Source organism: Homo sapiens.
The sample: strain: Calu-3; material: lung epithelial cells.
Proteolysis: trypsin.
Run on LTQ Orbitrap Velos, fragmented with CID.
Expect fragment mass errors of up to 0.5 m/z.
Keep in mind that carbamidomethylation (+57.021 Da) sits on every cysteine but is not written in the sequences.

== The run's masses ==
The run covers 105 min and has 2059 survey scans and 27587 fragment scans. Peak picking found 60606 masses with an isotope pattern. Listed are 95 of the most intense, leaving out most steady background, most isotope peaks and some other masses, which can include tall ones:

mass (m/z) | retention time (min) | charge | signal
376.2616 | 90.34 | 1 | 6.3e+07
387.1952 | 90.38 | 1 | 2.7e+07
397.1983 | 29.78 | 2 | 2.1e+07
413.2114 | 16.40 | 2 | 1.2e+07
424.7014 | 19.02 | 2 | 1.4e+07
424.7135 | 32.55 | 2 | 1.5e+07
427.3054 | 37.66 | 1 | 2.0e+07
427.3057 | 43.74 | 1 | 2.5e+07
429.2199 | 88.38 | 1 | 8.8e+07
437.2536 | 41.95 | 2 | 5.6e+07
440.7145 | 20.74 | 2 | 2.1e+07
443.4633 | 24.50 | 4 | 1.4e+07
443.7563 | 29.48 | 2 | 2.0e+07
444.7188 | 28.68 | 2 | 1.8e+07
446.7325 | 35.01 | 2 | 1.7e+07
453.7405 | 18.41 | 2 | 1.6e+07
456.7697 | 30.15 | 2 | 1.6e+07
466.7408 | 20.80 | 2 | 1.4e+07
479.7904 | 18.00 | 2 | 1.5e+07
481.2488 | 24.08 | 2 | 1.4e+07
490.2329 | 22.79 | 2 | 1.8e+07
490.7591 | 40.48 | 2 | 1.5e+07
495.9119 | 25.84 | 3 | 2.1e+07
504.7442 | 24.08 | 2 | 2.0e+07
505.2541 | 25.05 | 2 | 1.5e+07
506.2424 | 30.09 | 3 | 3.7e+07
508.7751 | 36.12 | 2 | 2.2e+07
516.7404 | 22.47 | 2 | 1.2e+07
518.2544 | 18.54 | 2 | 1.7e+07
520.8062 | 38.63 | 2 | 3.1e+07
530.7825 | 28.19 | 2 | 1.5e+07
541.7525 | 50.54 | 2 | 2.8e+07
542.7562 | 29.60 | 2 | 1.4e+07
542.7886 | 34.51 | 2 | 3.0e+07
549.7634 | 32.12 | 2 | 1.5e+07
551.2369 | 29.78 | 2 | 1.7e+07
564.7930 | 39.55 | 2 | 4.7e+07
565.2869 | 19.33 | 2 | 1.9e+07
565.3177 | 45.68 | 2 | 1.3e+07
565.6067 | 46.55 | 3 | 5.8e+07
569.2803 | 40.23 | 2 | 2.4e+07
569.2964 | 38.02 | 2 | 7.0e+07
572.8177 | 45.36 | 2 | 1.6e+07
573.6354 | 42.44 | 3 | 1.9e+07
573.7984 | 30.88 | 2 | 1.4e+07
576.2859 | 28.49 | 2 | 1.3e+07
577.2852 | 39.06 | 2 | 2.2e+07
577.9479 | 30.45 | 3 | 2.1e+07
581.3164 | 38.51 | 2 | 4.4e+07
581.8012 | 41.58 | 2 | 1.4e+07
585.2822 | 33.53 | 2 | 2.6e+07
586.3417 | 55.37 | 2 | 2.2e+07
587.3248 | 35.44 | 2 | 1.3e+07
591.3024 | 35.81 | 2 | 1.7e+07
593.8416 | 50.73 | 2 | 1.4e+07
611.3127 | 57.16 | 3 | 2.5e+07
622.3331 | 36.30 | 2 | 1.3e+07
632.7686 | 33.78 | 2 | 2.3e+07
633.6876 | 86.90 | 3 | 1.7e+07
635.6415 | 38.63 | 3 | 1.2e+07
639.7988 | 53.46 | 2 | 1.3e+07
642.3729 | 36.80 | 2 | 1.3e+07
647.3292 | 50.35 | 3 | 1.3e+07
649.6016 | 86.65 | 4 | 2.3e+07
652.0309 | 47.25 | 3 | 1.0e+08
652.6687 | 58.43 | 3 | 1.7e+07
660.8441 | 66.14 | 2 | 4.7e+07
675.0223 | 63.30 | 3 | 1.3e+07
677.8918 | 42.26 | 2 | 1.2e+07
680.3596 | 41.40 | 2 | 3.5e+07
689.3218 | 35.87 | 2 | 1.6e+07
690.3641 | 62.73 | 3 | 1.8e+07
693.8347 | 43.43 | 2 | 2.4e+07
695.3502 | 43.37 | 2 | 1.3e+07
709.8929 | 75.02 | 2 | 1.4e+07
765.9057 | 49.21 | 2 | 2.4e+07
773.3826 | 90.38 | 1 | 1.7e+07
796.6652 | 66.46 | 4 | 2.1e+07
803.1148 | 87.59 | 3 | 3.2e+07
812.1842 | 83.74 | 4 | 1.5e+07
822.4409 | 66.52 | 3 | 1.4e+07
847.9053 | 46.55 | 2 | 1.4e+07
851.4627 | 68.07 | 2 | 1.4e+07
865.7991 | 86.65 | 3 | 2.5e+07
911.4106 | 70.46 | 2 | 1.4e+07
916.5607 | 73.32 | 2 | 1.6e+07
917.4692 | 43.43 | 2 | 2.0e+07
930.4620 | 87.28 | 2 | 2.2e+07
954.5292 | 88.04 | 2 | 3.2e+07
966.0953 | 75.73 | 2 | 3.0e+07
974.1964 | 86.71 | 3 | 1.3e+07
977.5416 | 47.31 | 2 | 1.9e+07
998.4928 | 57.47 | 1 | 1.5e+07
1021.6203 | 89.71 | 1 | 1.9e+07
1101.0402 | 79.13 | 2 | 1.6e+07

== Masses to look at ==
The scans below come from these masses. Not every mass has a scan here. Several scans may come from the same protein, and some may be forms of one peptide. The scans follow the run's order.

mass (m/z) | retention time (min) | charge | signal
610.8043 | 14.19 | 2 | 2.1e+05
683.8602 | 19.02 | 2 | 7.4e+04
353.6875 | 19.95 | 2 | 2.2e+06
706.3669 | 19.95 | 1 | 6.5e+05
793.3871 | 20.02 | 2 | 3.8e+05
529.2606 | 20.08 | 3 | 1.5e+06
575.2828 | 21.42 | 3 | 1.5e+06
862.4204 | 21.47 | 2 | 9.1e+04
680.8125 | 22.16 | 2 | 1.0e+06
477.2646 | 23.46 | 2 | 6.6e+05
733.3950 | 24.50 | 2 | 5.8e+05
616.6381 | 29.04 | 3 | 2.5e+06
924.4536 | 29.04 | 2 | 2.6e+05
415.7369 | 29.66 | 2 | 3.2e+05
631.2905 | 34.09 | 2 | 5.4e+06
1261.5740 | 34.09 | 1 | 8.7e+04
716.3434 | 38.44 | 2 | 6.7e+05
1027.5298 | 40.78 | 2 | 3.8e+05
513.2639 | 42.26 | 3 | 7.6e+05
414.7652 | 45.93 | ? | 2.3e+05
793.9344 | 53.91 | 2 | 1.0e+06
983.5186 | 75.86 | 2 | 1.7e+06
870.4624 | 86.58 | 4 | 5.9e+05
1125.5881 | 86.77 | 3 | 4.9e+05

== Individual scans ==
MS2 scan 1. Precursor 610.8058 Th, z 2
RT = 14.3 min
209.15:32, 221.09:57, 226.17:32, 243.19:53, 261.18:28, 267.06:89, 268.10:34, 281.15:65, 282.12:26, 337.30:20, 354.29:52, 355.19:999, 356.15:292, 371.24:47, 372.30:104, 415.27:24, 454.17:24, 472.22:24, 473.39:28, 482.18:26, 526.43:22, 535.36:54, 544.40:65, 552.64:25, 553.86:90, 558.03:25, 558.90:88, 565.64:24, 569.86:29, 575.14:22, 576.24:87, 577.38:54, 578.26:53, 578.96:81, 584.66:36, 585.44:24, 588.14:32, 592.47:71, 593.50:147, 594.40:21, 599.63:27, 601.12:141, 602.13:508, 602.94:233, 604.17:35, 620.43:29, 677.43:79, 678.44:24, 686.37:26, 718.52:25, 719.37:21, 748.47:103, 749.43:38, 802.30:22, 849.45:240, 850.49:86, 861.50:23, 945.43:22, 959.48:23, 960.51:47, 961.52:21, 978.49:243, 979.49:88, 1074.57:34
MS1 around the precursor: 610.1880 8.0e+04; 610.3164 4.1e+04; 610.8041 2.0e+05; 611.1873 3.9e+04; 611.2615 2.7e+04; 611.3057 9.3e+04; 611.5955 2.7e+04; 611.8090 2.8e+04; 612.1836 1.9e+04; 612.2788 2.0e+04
Peak assignments:
535.36 → y4
677.43 → y6
748.47 → y7
849.45 → y8
978.49 → y9
553.86 → y10^2
243.19 → b2
372.30 → b3
473.39 → b4
544.40 → b5
686.37 → b7
1074.57 → b10
960.51 → y9-H2O
226.17 → b2-NH3
354.29 → b3-H2O
355.19 → b3-NH3
526.43 → b5-H2O
602.13 → p-H2O^2
356.15 → b3-NH3 iso1
678.44 → y6 iso1
749.43 → y7 iso1
850.49 → y8 iso1
979.49 → y9 iso1
Matches:
* NKETAAACVEK (99%)
Source protein: Translin (TSN, Q15631)

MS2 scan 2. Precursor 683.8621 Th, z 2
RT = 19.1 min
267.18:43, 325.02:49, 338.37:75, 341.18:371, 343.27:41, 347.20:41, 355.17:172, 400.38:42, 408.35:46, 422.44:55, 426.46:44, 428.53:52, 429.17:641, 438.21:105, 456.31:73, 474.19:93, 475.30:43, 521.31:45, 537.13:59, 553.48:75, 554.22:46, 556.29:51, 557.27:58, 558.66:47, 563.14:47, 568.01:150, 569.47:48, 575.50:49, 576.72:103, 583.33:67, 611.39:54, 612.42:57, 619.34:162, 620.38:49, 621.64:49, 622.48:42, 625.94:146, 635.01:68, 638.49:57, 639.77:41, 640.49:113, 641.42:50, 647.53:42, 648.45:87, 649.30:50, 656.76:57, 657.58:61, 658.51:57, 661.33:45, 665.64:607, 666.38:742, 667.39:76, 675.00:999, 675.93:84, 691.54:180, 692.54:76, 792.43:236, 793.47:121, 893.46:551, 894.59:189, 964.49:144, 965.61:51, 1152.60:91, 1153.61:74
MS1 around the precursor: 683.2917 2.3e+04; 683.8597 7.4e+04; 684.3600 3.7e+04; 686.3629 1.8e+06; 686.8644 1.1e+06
Peak assignments:
691.54 → y7
792.43 → y8
893.46 → y9
964.49 → y10
1152.60 → y12
576.72 → y12^2
474.19 → b5
438.21 → y9-H2O^2
568.01 → y12-H2O^2
456.31 → b5-H2O
557.27 → b6-H2O
648.45 → a7
675.00 → p-H2O^2
692.54 → y7 iso1
793.47 → y8 iso1
894.59 → y9 iso1
965.61 → y10 iso1
1153.61 → y12 iso1
Matches:
* LTSTATTPTATSSK (90%)
Source protein: Mucin-5B (MUC5B, Q9HC84)

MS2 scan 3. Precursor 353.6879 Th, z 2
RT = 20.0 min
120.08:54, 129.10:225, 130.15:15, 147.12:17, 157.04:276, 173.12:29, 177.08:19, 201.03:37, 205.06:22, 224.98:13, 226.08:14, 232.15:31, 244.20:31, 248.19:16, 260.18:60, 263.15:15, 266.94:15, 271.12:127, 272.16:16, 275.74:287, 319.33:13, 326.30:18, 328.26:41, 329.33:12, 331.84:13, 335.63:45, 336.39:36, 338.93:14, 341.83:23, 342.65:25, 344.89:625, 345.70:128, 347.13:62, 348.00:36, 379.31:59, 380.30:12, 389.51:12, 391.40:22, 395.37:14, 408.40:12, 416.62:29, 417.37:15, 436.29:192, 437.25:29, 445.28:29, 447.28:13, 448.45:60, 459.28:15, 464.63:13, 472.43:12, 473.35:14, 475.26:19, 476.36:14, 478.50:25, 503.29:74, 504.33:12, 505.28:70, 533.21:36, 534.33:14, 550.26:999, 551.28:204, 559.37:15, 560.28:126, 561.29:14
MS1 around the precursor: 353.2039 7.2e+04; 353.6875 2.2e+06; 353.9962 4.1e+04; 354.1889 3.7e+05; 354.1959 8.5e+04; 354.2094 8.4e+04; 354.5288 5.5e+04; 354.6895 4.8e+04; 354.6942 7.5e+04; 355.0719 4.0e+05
Peak assignments:
232.15 → y2
379.31 → y3
436.29 → y4
550.26 → y5
275.74 → y5^2
157.04 → b2
271.12 → b3
328.26 → b4
533.21 → y5-NH3
129.10 → a2
344.89 → p-H2O^2
120.08 → immonium F
380.30 → y3 iso1
437.25 → y4 iso1
534.33 → y5-NH3 iso1
551.28 → y5 iso1
Matches:
* GVNGFGR (90%)
Source protein: Glyceraldehyde-3-phosphate dehydrogenase (GAPDH, P04406)

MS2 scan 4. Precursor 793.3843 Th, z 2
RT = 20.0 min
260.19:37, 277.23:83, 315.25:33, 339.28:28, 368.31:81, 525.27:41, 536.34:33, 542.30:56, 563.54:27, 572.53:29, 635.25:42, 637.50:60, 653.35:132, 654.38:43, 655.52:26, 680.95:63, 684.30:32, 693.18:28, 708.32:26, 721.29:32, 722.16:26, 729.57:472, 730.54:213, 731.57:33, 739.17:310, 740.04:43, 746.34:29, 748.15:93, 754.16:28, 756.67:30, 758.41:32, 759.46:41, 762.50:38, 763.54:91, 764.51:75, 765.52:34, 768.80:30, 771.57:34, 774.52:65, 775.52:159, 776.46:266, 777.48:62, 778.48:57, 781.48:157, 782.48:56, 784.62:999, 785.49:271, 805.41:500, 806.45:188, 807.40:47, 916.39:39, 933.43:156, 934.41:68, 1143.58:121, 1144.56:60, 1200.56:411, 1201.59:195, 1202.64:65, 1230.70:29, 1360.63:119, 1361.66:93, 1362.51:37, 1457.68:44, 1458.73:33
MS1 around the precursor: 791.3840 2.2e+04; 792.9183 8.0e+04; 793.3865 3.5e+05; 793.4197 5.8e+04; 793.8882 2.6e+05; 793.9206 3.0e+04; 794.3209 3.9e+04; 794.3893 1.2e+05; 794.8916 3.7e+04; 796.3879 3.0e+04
Peak assignments:
536.34 → y4
708.32 → y6
805.41 → y7
933.43 → y8
1143.58 → y10
1200.56 → y11
1360.63 → y12
680.95 → y12^2
1457.68 → y13
729.57 → y13^2
653.35 → b6
781.48 → b7
916.39 → y8-NH3
368.31 → b3-H2O
763.54 → b7-H2O
784.62 → p-H2O^2
654.38 → b6 iso1
782.48 → b7 iso1
806.45 → y7 iso1
934.41 → y8 iso1
1144.56 → y10 iso1
1201.59 → y11 iso1
1361.66 → y12 iso1
1458.73 → y13 iso1
Matches:
* KPCGPIQPATCNSR (99%)
Source protein: Mucin-5B (MUC5B, Q9HC84)

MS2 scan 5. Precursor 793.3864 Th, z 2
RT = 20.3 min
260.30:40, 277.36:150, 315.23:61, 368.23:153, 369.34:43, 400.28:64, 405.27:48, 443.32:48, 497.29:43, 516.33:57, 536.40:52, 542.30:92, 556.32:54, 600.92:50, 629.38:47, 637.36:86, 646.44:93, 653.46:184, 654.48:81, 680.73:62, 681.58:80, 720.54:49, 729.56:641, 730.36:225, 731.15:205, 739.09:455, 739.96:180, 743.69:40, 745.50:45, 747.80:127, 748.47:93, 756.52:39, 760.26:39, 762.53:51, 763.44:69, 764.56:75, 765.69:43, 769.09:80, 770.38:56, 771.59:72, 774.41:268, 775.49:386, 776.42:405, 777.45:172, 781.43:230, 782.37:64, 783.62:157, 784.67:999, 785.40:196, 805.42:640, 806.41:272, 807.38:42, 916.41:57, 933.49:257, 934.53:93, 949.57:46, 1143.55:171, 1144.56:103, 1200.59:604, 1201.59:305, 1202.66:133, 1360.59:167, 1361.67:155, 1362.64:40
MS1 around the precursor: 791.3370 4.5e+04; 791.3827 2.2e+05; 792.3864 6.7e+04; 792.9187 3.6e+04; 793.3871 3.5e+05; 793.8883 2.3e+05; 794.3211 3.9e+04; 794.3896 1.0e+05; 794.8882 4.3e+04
Same precursor as scan 4 and at about the same time. Shared peaks include scan 4's b7, y4, y7, y8, y10, y11, y12 and y13^2.
Peak assignments:
536.40 → y4
637.36 → y5
805.42 → y7
933.49 → y8
1143.55 → y10
1200.59 → y11
600.92 → y11^2
1360.59 → y12
729.56 → y13^2
443.32 → b4
653.46 → b6
781.43 → b7
949.57 → b9
916.41 → y8-NH3
368.23 → b3-H2O
763.44 → b7-H2O
784.67 → p-H2O^2
369.34 → b3-H2O iso1
654.48 → b6 iso1
782.37 → b7 iso1
806.41 → y7 iso1
934.53 → y8 iso1
1144.56 → y10 iso1
1201.59 → y11 iso1
1361.67 → y12 iso1
Matches:
* KPCGPIQPATCNSR (99%)
Source protein: Mucin-5B (MUC5B, Q9HC84)

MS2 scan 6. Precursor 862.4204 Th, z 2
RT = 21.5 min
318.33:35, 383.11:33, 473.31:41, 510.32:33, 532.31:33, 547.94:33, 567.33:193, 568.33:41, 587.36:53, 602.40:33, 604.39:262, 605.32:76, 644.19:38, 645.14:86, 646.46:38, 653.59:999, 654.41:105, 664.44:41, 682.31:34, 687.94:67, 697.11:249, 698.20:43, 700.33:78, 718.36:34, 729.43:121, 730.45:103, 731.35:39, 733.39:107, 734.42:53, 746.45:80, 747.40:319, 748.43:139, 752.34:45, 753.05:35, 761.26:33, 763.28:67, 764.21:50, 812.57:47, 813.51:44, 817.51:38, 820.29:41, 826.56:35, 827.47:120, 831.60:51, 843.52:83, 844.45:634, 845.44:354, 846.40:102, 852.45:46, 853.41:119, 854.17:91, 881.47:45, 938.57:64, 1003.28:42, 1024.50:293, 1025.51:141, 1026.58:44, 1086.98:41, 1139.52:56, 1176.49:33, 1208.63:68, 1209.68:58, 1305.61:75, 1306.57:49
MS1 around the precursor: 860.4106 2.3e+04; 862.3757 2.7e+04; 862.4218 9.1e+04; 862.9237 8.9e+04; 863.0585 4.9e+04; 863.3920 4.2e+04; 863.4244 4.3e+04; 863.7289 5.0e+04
Peak assignments:
567.33 → y5
1024.50 → y10
1208.63 → y12
1305.61 → y13
653.59 → y13^2
697.11 → y14^2
700.33 → b7
852.45 → y8-H2O
682.31 → b7-H2O
1139.52 → b12-H2O
568.33 → y5 iso1
1025.51 → y10 iso1
1209.68 → y12 iso1
1306.57 → y13 iso1
Matches:
* TTESPPSPGTTTPGHTR (90%)
Source protein: Mucin-5B (MUC5B, Q9HC84)

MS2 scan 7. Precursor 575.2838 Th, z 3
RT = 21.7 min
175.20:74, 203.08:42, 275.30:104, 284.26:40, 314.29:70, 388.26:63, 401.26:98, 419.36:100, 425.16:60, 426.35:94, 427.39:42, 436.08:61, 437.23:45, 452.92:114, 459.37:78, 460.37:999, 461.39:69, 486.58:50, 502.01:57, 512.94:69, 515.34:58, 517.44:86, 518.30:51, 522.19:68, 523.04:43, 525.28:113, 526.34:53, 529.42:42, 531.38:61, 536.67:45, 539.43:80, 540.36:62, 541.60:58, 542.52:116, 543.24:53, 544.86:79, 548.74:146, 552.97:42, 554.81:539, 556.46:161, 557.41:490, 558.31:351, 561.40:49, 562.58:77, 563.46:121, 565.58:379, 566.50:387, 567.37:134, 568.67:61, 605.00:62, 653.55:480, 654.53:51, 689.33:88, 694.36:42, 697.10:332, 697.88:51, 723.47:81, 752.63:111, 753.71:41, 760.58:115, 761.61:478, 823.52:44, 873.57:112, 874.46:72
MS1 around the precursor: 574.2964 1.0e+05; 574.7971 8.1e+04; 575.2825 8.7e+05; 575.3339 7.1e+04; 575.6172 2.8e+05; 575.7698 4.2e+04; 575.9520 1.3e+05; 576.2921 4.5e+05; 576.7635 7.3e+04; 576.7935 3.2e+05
Peak assignments:
512.94 → y10^2
556.46 → y11^2
605.00 → y12^2
653.55 → y13^2
697.10 → y14^2
761.61 → y15^2
203.08 → b2
401.26 → b4-H2O
Matches:
* TTESPPSPGTTTPGHTR (99%)
Source protein: Mucin-5B (MUC5B, Q9HC84)

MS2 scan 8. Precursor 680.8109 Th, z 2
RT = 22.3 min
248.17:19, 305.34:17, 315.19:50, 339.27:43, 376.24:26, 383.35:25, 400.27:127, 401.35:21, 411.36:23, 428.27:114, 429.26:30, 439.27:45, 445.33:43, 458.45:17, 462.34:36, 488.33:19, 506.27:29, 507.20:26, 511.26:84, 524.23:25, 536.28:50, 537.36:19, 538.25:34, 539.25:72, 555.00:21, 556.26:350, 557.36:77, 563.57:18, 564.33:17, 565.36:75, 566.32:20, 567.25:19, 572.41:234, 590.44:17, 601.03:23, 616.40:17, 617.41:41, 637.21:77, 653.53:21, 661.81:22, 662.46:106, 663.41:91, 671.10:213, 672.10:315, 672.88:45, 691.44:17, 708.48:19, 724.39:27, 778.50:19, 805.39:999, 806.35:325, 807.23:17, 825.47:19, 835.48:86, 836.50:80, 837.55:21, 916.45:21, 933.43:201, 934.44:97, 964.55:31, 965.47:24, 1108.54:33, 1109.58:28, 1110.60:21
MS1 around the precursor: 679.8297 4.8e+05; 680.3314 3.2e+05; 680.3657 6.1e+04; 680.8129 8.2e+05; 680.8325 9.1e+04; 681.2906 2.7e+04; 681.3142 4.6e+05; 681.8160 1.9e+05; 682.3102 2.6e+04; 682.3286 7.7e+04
Relative to scan 4, the neutral mass is about 225.15 Da lighter. Shared peaks include scan 4's y4, y7 and y8. Shifted by that mass: that scan's b6 to 428.27 (b4 here), b7 to 556.26 (b5 here).
Peak assignments:
376.24 → y3
536.28 → y4
637.21 → y5
805.39 → y7
933.43 → y8
572.41 → y10^2
315.19 → b3
428.27 → b4
556.26 → b5
724.39 → b7
916.45 → y8-NH3
538.25 → b5-H2O
539.25 → b5-NH3
400.27 → a4
672.10 → p-H2O^2
429.26 → b4 iso1
537.36 → y4 iso1
557.36 → b5 iso1
806.35 → y7 iso1
934.44 → y8 iso1
Matches:
* CGPIQPATCNSR (99%)
Source protein: Mucin-5B (MUC5B, Q9HC84)

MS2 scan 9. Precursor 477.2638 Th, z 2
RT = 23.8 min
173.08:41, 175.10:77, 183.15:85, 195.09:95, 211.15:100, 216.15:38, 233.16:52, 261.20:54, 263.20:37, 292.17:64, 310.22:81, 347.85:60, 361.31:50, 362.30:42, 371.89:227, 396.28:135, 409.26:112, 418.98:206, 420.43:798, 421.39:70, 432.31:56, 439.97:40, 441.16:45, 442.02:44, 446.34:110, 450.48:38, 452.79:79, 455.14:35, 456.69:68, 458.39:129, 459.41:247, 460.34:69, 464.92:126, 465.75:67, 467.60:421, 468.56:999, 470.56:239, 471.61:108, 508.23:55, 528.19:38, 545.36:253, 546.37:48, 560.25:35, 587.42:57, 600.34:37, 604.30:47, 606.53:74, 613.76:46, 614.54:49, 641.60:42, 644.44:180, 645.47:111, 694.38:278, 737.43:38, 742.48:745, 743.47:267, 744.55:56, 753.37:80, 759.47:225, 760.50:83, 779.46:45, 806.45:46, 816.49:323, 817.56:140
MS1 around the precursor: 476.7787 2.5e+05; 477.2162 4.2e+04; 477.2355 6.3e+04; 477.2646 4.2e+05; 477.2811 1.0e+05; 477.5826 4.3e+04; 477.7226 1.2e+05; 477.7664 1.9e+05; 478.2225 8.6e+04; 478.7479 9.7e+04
Peak assignments:
175.10 → y1
446.34 → y4
545.36 → y5
644.44 → y6
759.47 → y7
816.49 → y8
195.09 → b2
310.22 → b3
409.26 → b4
508.23 → b5
779.46 → b8
742.48 → y7-NH3
292.17 → b3-H2O
468.56 → p-H2O^2
546.37 → y5 iso1
743.47 → y7-NH3 iso1
760.50 → y7 iso1
817.56 → y8 iso1
Matches:
* HGDVVSAIR (99%)
Source protein: Na(+)/H(+) exchange regulatory cofactor NHE-RF1 (NHERF1, O14745)

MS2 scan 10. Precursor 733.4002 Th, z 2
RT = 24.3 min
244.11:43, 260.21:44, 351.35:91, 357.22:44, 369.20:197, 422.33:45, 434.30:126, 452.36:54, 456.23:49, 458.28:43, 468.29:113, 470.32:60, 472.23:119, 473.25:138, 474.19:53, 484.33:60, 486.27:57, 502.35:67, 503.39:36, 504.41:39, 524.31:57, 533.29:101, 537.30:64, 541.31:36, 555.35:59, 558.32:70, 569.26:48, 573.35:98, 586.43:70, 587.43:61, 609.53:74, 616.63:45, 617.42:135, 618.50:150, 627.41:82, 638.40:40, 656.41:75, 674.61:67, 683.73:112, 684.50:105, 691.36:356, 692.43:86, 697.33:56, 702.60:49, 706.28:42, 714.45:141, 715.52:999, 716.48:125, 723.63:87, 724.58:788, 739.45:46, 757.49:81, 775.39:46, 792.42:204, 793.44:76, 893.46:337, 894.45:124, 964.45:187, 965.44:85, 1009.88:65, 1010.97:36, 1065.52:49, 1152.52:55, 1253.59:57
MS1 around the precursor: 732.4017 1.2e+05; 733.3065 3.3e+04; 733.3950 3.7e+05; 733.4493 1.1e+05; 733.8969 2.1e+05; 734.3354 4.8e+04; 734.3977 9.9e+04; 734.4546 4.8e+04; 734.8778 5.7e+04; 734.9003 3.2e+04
Compared with scan 2, the neutral mass is about 99.08 Da heavier. Recurring here: scan 2's y7, y8, y9, y10 and y12. Shifted by that mass: scan 2's b5 to 573.35 (b6 here).
Peak assignments:
422.33 → y4
691.36 → y7
792.42 → y8
893.46 → y9
964.45 → y10
1065.52 → y11
533.29 → y11^2
1152.52 → y12
1253.59 → y13
627.41 → y13^2
683.73 → y14^2
502.35 → b5
573.35 → b6
618.50 → y13-H2O^2
484.33 → b5-H2O
555.35 → b6-H2O
656.41 → b7-H2O
757.49 → b8-H2O
724.58 → p-H2O^2
692.43 → y7 iso1
793.44 → y8 iso1
894.45 → y9 iso1
965.44 → y10 iso1
Matches:
* VLTSTATTPTATSSK (99%)
Source protein: Mucin-5B (MUC5B, Q9HC84)

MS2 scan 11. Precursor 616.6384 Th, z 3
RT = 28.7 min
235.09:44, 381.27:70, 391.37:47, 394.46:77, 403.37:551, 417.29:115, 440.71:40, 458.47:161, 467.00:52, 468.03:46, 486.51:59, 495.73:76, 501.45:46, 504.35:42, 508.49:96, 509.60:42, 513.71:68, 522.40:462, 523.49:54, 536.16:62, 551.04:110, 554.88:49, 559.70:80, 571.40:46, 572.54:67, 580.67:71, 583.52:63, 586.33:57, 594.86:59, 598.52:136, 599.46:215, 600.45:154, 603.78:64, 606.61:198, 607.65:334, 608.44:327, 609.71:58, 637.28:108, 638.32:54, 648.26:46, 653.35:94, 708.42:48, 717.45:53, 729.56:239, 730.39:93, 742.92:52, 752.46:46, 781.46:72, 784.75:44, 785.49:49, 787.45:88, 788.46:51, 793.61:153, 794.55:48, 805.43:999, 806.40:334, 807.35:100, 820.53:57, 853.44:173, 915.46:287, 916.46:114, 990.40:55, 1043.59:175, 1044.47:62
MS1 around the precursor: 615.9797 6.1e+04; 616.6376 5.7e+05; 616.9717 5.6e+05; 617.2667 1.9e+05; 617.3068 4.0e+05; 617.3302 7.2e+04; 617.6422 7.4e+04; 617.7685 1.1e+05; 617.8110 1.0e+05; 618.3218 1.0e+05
Against scan 5, the neutral mass is about 262.14 Da heavier. Recurring here: scan 5's y4, y5, y7 and y13^2. Moved by the same mass: that scan's b6 to 915.46 (b8 here), b7 to 1043.59 (b9 here).
Peak assignments:
536.16 → y4
637.28 → y5
708.42 → y6
805.43 → y7
403.37 → y7^2
572.54 → y10^2
729.56 → y13^2
793.61 → y14^2
391.37 → b3
648.26 → b5
915.46 → b8
1043.59 → b9
522.40 → b9^2
606.61 → b11^2
787.45 → y7-H2O
235.09 → a2
458.47 → b8^2 or y8-H2O^2
638.32 → y5 iso1
788.46 → y7-H2O iso1
806.40 → y7 iso1
916.46 → b8 iso1
1044.47 → b9 iso1
Matches:
* VYKPCGPIQPATCNSR (99%)
Source protein: Mucin-5B (MUC5B, Q9HC84)

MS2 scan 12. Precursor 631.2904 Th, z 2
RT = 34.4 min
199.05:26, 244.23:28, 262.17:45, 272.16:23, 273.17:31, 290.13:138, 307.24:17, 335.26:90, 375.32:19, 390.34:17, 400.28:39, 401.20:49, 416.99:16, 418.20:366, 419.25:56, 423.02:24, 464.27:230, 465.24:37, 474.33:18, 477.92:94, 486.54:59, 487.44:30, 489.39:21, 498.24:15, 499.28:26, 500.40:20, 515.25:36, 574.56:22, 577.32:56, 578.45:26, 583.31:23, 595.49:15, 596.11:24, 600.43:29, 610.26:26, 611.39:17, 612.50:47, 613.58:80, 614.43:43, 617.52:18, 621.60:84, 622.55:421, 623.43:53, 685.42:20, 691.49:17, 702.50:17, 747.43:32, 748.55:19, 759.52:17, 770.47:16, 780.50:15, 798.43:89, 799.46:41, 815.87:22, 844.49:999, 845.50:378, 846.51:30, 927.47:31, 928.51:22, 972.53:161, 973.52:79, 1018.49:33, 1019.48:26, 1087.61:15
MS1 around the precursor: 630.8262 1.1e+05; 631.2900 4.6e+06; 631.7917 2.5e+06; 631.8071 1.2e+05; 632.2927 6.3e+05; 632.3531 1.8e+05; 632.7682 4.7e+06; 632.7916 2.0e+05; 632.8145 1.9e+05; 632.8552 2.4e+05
Peak assignments:
335.26 → y2
464.27 → y3
577.32 → y4
747.43 → y6
844.49 → y7
972.53 → y8
290.13 → b2
418.20 → b3
515.25 → b4
685.42 → b6
798.43 → b7
927.47 → b8
477.92 → y8-H2O^2
272.16 → b2-H2O
400.28 → b3-H2O
401.20 → b3-NH3
498.24 → b4-NH3
610.26 → b5-H2O
262.17 → a2
622.55 → p-H2O^2
419.25 → b3 iso1
465.24 → y3 iso1
578.45 → y4 iso1
748.55 → y6 iso1
799.46 → b7 iso1
845.50 → y7 iso1
928.51 → b8 iso1
973.52 → y8 iso1
Matches:
* CEQPLGLECR (99%)
Source protein: Mucin-5B (MUC5B, Q9HC84)

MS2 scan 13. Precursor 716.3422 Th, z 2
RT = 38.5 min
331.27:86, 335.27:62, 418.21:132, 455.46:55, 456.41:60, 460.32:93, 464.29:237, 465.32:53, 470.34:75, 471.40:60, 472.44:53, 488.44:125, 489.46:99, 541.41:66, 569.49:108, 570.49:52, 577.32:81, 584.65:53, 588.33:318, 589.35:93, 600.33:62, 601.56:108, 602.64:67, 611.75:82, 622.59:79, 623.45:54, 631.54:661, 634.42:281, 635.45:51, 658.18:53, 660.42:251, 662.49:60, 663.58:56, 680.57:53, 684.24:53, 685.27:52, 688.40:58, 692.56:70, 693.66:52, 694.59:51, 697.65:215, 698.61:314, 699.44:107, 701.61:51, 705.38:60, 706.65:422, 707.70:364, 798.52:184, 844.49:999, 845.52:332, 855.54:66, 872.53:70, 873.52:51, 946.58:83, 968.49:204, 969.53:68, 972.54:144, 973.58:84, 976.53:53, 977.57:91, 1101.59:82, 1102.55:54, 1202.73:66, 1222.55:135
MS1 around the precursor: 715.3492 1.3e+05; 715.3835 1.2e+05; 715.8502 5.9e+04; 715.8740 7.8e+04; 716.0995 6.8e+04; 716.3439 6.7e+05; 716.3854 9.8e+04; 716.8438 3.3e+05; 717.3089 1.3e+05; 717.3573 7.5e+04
Against scan 12, the neutral mass is about 170.10 Da heavier. The peaks in common include scan 12's y2, y3, y4, y7 and y8. Moved by the same mass: that scan's b2 to 460.32 (b4 here), b3 to 588.33 (b5 here), b6 to 855.54 (b8 here), b7 to 968.49 (b9 here).
Peak assignments:
335.27 → y2
464.29 → y3
577.32 → y4
634.42 → y5
844.49 → y7
972.54 → y8
1101.59 → y9
631.54 → y10^2
331.27 → b3
460.32 → b4
588.33 → b5
798.52 → b7
855.54 → b8
968.49 → b9
465.32 → y3 iso1
589.35 → b5 iso1
635.45 → y5 iso1
845.52 → y7 iso1
969.53 → b9 iso1
973.58 → y8 iso1
1102.55 → y9 iso1
Matches:
* AVCEQPLGLECR (99%)
Source protein: Mucin-5B (MUC5B, Q9HC84)

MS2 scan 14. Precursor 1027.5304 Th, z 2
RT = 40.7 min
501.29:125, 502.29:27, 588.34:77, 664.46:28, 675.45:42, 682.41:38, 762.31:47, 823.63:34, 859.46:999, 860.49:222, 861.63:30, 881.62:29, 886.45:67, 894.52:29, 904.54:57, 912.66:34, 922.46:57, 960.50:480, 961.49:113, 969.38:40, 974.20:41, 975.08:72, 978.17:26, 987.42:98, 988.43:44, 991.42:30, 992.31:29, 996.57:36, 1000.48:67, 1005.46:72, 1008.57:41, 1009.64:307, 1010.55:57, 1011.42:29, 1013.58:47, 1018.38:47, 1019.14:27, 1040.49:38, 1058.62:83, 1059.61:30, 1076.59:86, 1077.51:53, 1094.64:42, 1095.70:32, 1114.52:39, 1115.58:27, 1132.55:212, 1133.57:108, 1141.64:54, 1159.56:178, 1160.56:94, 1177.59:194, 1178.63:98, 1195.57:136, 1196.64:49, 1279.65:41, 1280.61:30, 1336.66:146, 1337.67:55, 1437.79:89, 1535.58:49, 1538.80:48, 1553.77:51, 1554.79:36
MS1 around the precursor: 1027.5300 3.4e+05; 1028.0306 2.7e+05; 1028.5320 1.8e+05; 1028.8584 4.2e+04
Peak assignments:
501.29 → y5
588.34 → y6
675.45 → y7
762.31 → y8
859.46 → y9
960.50 → y10
1132.55 → y12
1279.65 → y13
1336.66 → y14
1437.79 → y15
1538.80 → y16
978.17 → y20^2
922.46 → b9
1094.64 → b11
1195.57 → b12
1553.77 → b16
1013.58 → y11-H2O
1114.52 → y12-H2O
904.54 → b9-H2O
1005.46 → b10-H2O
1076.59 → b11-H2O
1177.59 → b12-H2O
894.52 → a9
502.29 → y5 iso1
860.49 → y9 iso1
961.49 → y10 iso1
1077.51 → b11-H2O iso1
1095.70 → b11 iso1
1133.57 → y12 iso1
1178.63 → b12-H2O iso1
1196.64 → b12 iso1
1280.61 → y13 iso1
1337.67 → y14 iso1
1554.79 → b16 iso1
Matches:
* VLTTTTTGFTATPSSSPGTAR (99%)
Source protein: Mucin-5B (MUC5B, Q9HC84)

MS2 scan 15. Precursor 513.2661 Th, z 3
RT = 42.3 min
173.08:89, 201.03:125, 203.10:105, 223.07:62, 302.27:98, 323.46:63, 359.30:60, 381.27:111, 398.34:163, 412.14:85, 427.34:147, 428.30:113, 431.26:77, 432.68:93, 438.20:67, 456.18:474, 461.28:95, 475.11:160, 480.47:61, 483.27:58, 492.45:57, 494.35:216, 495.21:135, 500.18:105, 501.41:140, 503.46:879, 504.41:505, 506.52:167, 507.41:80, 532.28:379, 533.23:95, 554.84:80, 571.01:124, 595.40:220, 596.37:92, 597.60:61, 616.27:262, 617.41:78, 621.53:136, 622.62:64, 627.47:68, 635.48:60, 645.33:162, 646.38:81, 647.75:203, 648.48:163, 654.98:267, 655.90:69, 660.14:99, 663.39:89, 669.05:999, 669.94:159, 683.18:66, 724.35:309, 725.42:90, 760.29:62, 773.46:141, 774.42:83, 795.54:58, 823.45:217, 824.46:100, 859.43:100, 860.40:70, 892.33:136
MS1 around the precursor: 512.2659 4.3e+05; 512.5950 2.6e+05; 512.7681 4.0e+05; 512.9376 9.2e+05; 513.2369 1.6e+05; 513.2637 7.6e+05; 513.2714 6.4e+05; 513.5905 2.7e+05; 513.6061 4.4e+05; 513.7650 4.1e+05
Peak assignments:
669.05 → y14^2
201.03 → b2
173.08 → a2 or b4^2
494.35 → b11-H2O^2 or y10-H2O^2
503.46 → y10^2 or b11^2
Matches:
* SLSGSTNTVASEGVTK (85%)
Source protein: Syntaxin-binding protein 5-like (STXBP5L, Q9Y2K9)

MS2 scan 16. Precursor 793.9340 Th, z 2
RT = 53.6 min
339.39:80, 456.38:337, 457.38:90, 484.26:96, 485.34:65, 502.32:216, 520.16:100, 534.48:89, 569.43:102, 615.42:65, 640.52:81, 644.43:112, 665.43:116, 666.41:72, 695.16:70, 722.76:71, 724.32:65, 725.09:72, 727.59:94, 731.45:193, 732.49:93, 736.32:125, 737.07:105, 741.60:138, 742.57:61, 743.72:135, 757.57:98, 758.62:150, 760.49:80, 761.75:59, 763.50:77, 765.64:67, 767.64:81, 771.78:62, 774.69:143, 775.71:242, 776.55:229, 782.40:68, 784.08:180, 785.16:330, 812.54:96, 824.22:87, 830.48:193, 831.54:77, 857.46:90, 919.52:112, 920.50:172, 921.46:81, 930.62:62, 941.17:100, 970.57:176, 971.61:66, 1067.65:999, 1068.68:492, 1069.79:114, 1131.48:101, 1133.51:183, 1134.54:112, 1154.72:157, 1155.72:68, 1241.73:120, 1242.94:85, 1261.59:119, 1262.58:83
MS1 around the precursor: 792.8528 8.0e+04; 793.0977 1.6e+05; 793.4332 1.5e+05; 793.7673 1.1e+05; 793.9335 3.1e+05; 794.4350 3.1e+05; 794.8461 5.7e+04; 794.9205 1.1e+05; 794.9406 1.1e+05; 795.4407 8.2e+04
Peak assignments:
456.38 → y4
569.43 → y5
640.52 → y6
741.60 → y7
812.54 → y8
970.57 → y10
1067.65 → y11
534.48 → y11^2
1154.72 → y12
1241.73 → y13
695.16 → y14^2
743.72 → y15^2
520.16 → b5
1131.48 → b12
502.32 → b5-H2O
919.52 → a10
785.16 → p-H2O^2
742.57 → y7 iso1
971.61 → y10 iso1
1068.68 → y11 iso1
1155.72 → y12 iso1
Matches:
* TPFSSPGTATALPALR (99%)
Source protein: Mucin-5B (MUC5B, Q9HC84)

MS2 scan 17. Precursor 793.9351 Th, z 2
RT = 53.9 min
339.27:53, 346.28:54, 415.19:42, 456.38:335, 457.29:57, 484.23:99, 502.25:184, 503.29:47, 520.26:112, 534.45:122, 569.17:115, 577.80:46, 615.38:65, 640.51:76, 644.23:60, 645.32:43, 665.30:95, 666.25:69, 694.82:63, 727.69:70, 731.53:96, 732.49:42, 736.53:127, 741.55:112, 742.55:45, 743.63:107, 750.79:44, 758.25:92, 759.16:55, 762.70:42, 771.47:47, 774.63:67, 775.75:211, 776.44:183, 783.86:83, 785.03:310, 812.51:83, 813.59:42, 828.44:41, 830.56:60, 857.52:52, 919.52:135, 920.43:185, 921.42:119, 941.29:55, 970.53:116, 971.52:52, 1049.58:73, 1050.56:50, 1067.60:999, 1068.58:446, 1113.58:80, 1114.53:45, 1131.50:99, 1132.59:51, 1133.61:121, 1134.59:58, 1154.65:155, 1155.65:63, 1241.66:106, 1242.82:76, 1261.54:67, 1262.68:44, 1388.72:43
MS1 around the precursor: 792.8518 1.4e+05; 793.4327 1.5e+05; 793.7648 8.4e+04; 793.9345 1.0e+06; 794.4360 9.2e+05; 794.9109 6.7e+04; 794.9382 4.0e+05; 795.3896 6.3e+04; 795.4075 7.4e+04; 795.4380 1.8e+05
The same precursor as scan 16 and at about the same time. The peaks in common include that scan's y8, y10, y11, y11^2, y12, y13, y14^2 and y15^2.
Peak assignments:
456.38 → y4
640.51 → y6
741.55 → y7
812.51 → y8
970.53 → y10
1067.60 → y11
534.45 → y11^2
1154.65 → y12
577.80 → y12^2
1241.66 → y13
1388.72 → y14
694.82 → y14^2
743.63 → y15^2
346.28 → b3
520.26 → b5
1131.50 → b12
1049.58 → y11-H2O
415.19 → b4-H2O
502.25 → b5-H2O
828.44 → b9-H2O
1113.58 → b12-H2O
785.03 → p-H2O^2
503.29 → b5-H2O iso1
742.55 → y7 iso1
813.59 → y8 iso1
971.52 → y10 iso1
1068.58 → y11 iso1
1132.59 → b12 iso1
1155.65 → y12 iso1
1242.82 → y13 iso1
Matches:
* TPFSSPGTATALPALR (99%)
Source protein: Mucin-5B (MUC5B, Q9HC84)

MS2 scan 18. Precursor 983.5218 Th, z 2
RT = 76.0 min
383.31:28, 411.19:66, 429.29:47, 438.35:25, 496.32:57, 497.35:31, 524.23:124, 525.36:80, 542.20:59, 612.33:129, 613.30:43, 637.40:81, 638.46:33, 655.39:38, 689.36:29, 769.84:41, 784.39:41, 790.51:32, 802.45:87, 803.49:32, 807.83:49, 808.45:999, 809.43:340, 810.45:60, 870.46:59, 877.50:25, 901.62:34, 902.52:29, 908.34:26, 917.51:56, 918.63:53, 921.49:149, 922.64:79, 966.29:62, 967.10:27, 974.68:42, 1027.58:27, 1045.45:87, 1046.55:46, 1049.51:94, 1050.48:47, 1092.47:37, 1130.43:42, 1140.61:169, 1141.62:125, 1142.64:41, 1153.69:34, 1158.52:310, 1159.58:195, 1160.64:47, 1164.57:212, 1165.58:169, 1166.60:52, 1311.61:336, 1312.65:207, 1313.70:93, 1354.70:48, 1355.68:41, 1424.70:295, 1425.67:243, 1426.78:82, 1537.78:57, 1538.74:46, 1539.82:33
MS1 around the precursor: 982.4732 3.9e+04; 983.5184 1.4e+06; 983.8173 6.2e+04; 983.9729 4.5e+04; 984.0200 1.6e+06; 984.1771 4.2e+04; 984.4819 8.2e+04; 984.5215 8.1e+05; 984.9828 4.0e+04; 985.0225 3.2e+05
Peak assignments:
438.35 → y4
612.33 → y6
808.45 → y8
921.49 → y9
1049.51 → y10
1164.57 → y11
1311.61 → y12
1424.70 → y13
1537.78 → y14
429.29 → b4
542.20 → b5
655.39 → b6
802.45 → b7
917.51 → b8
1045.45 → b9
1158.52 → b10
1354.70 → b12
411.19 → b4-H2O
524.23 → b5-H2O
637.40 → b6-H2O
784.39 → b7-H2O
1027.58 → b9-H2O
1140.61 → b10-H2O
974.68 → p-H2O^2
613.30 → y6 iso1
638.46 → b6-H2O iso1
803.49 → b7 iso1
809.43 → y8 iso1
922.64 → y9 iso1
1046.55 → b9 iso1
1050.48 → y10 iso1
1141.62 → b10-H2O iso1
1159.58 → b10 iso1
1165.58 → y11 iso1
1312.65 → y12 iso1
1355.68 → b12 iso1
1425.67 → y13 iso1
1538.74 → y14 iso1
Matches:
* EEGLILFDQIPVSSGFSK (99%)
Source protein: Mucin-5B (MUC5B, Q9HC84)

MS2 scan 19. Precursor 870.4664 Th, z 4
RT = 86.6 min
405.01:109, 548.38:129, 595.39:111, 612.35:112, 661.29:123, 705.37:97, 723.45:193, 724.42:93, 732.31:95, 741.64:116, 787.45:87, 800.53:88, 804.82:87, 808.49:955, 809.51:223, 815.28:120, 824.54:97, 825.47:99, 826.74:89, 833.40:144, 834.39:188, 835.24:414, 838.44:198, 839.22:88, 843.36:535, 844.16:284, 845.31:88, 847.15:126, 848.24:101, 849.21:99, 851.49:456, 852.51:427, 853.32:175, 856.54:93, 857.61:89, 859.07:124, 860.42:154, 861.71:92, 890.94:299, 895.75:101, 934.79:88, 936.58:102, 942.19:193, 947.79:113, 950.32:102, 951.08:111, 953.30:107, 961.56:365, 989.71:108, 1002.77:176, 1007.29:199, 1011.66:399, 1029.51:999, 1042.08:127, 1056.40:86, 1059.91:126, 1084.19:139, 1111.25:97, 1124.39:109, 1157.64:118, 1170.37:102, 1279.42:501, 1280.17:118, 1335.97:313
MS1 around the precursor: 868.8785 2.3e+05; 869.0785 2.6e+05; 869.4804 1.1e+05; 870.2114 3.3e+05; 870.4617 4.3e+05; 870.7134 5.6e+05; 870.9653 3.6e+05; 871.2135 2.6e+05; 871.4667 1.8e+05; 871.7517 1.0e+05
Peak assignments:
612.35 → y6
808.49 → y8
1011.66 → y28^3
1084.19 → b20^2
1157.64 → b21^2
1279.42 → b23^2
1335.97 → b24^2
809.51 → y8 iso1
Matches:
* SMDIVLTVTMVHGKEEGLILFDQIPVSSGFSK selected as M+1 (50%)
Source protein: Mucin-5B (MUC5B, Q9HC84), if the peptide is right

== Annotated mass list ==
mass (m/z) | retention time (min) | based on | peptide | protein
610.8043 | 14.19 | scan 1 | NKETAAACVEK | TSN
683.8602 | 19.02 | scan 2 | LTSTATTPTATSSK | MUC5B
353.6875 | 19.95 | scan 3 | GVNGFGR | GAPDH
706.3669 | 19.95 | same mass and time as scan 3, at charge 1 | GVNGFGR | GAPDH
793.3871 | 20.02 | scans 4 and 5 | KPCGPIQPATCNSR | MUC5B
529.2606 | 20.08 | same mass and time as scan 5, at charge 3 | KPCGPIQPATCNSR | MUC5B
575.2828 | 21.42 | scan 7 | TTESPPSPGTTTPGHTR | MUC5B
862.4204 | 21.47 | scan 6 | TTESPPSPGTTTPGHTR | MUC5B
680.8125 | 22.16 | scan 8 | CGPIQPATCNSR | MUC5B
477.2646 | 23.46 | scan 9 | HGDVVSAIR | NHERF1
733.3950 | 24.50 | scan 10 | VLTSTATTPTATSSK | MUC5B
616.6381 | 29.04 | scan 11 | VYKPCGPIQPATCNSR | MUC5B
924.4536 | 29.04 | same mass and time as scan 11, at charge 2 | VYKPCGPIQPATCNSR | MUC5B
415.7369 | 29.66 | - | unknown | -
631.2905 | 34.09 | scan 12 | CEQPLGLECR | MUC5B
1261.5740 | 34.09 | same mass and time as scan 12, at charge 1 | CEQPLGLECR | MUC5B
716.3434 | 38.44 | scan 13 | AVCEQPLGLECR | MUC5B
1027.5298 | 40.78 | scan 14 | VLTTTTTGFTATPSSSPGTAR | MUC5B
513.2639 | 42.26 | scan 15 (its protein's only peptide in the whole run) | SLSGSTNTVASEGVTK | STXBP5L (rests on one peptide)
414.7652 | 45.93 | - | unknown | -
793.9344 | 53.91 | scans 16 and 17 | TPFSSPGTATALPALR | MUC5B
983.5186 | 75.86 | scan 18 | EEGLILFDQIPVSSGFSK | MUC5B
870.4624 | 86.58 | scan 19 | SMDIVLTVTMVHGKEEGLILFDQIPVSSGFSK selected as M+1 (uncertain) | MUC5B, if the peptide is right
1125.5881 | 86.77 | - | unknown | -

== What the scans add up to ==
- Scans 2, 4, 5, 6, 7, 8, 10, 11, 12, 13, 14, 16, 17 and 18: 11 peptides of Mucin-5B (MUC5B, Q9HC84). These scans cover residues 2350-2361, 2511-2526, 2608-2628, 2818-2834, 3024-3038, 5156-5173 and 5364-5379 of its 5762 residues. Scan 19 may belong here too.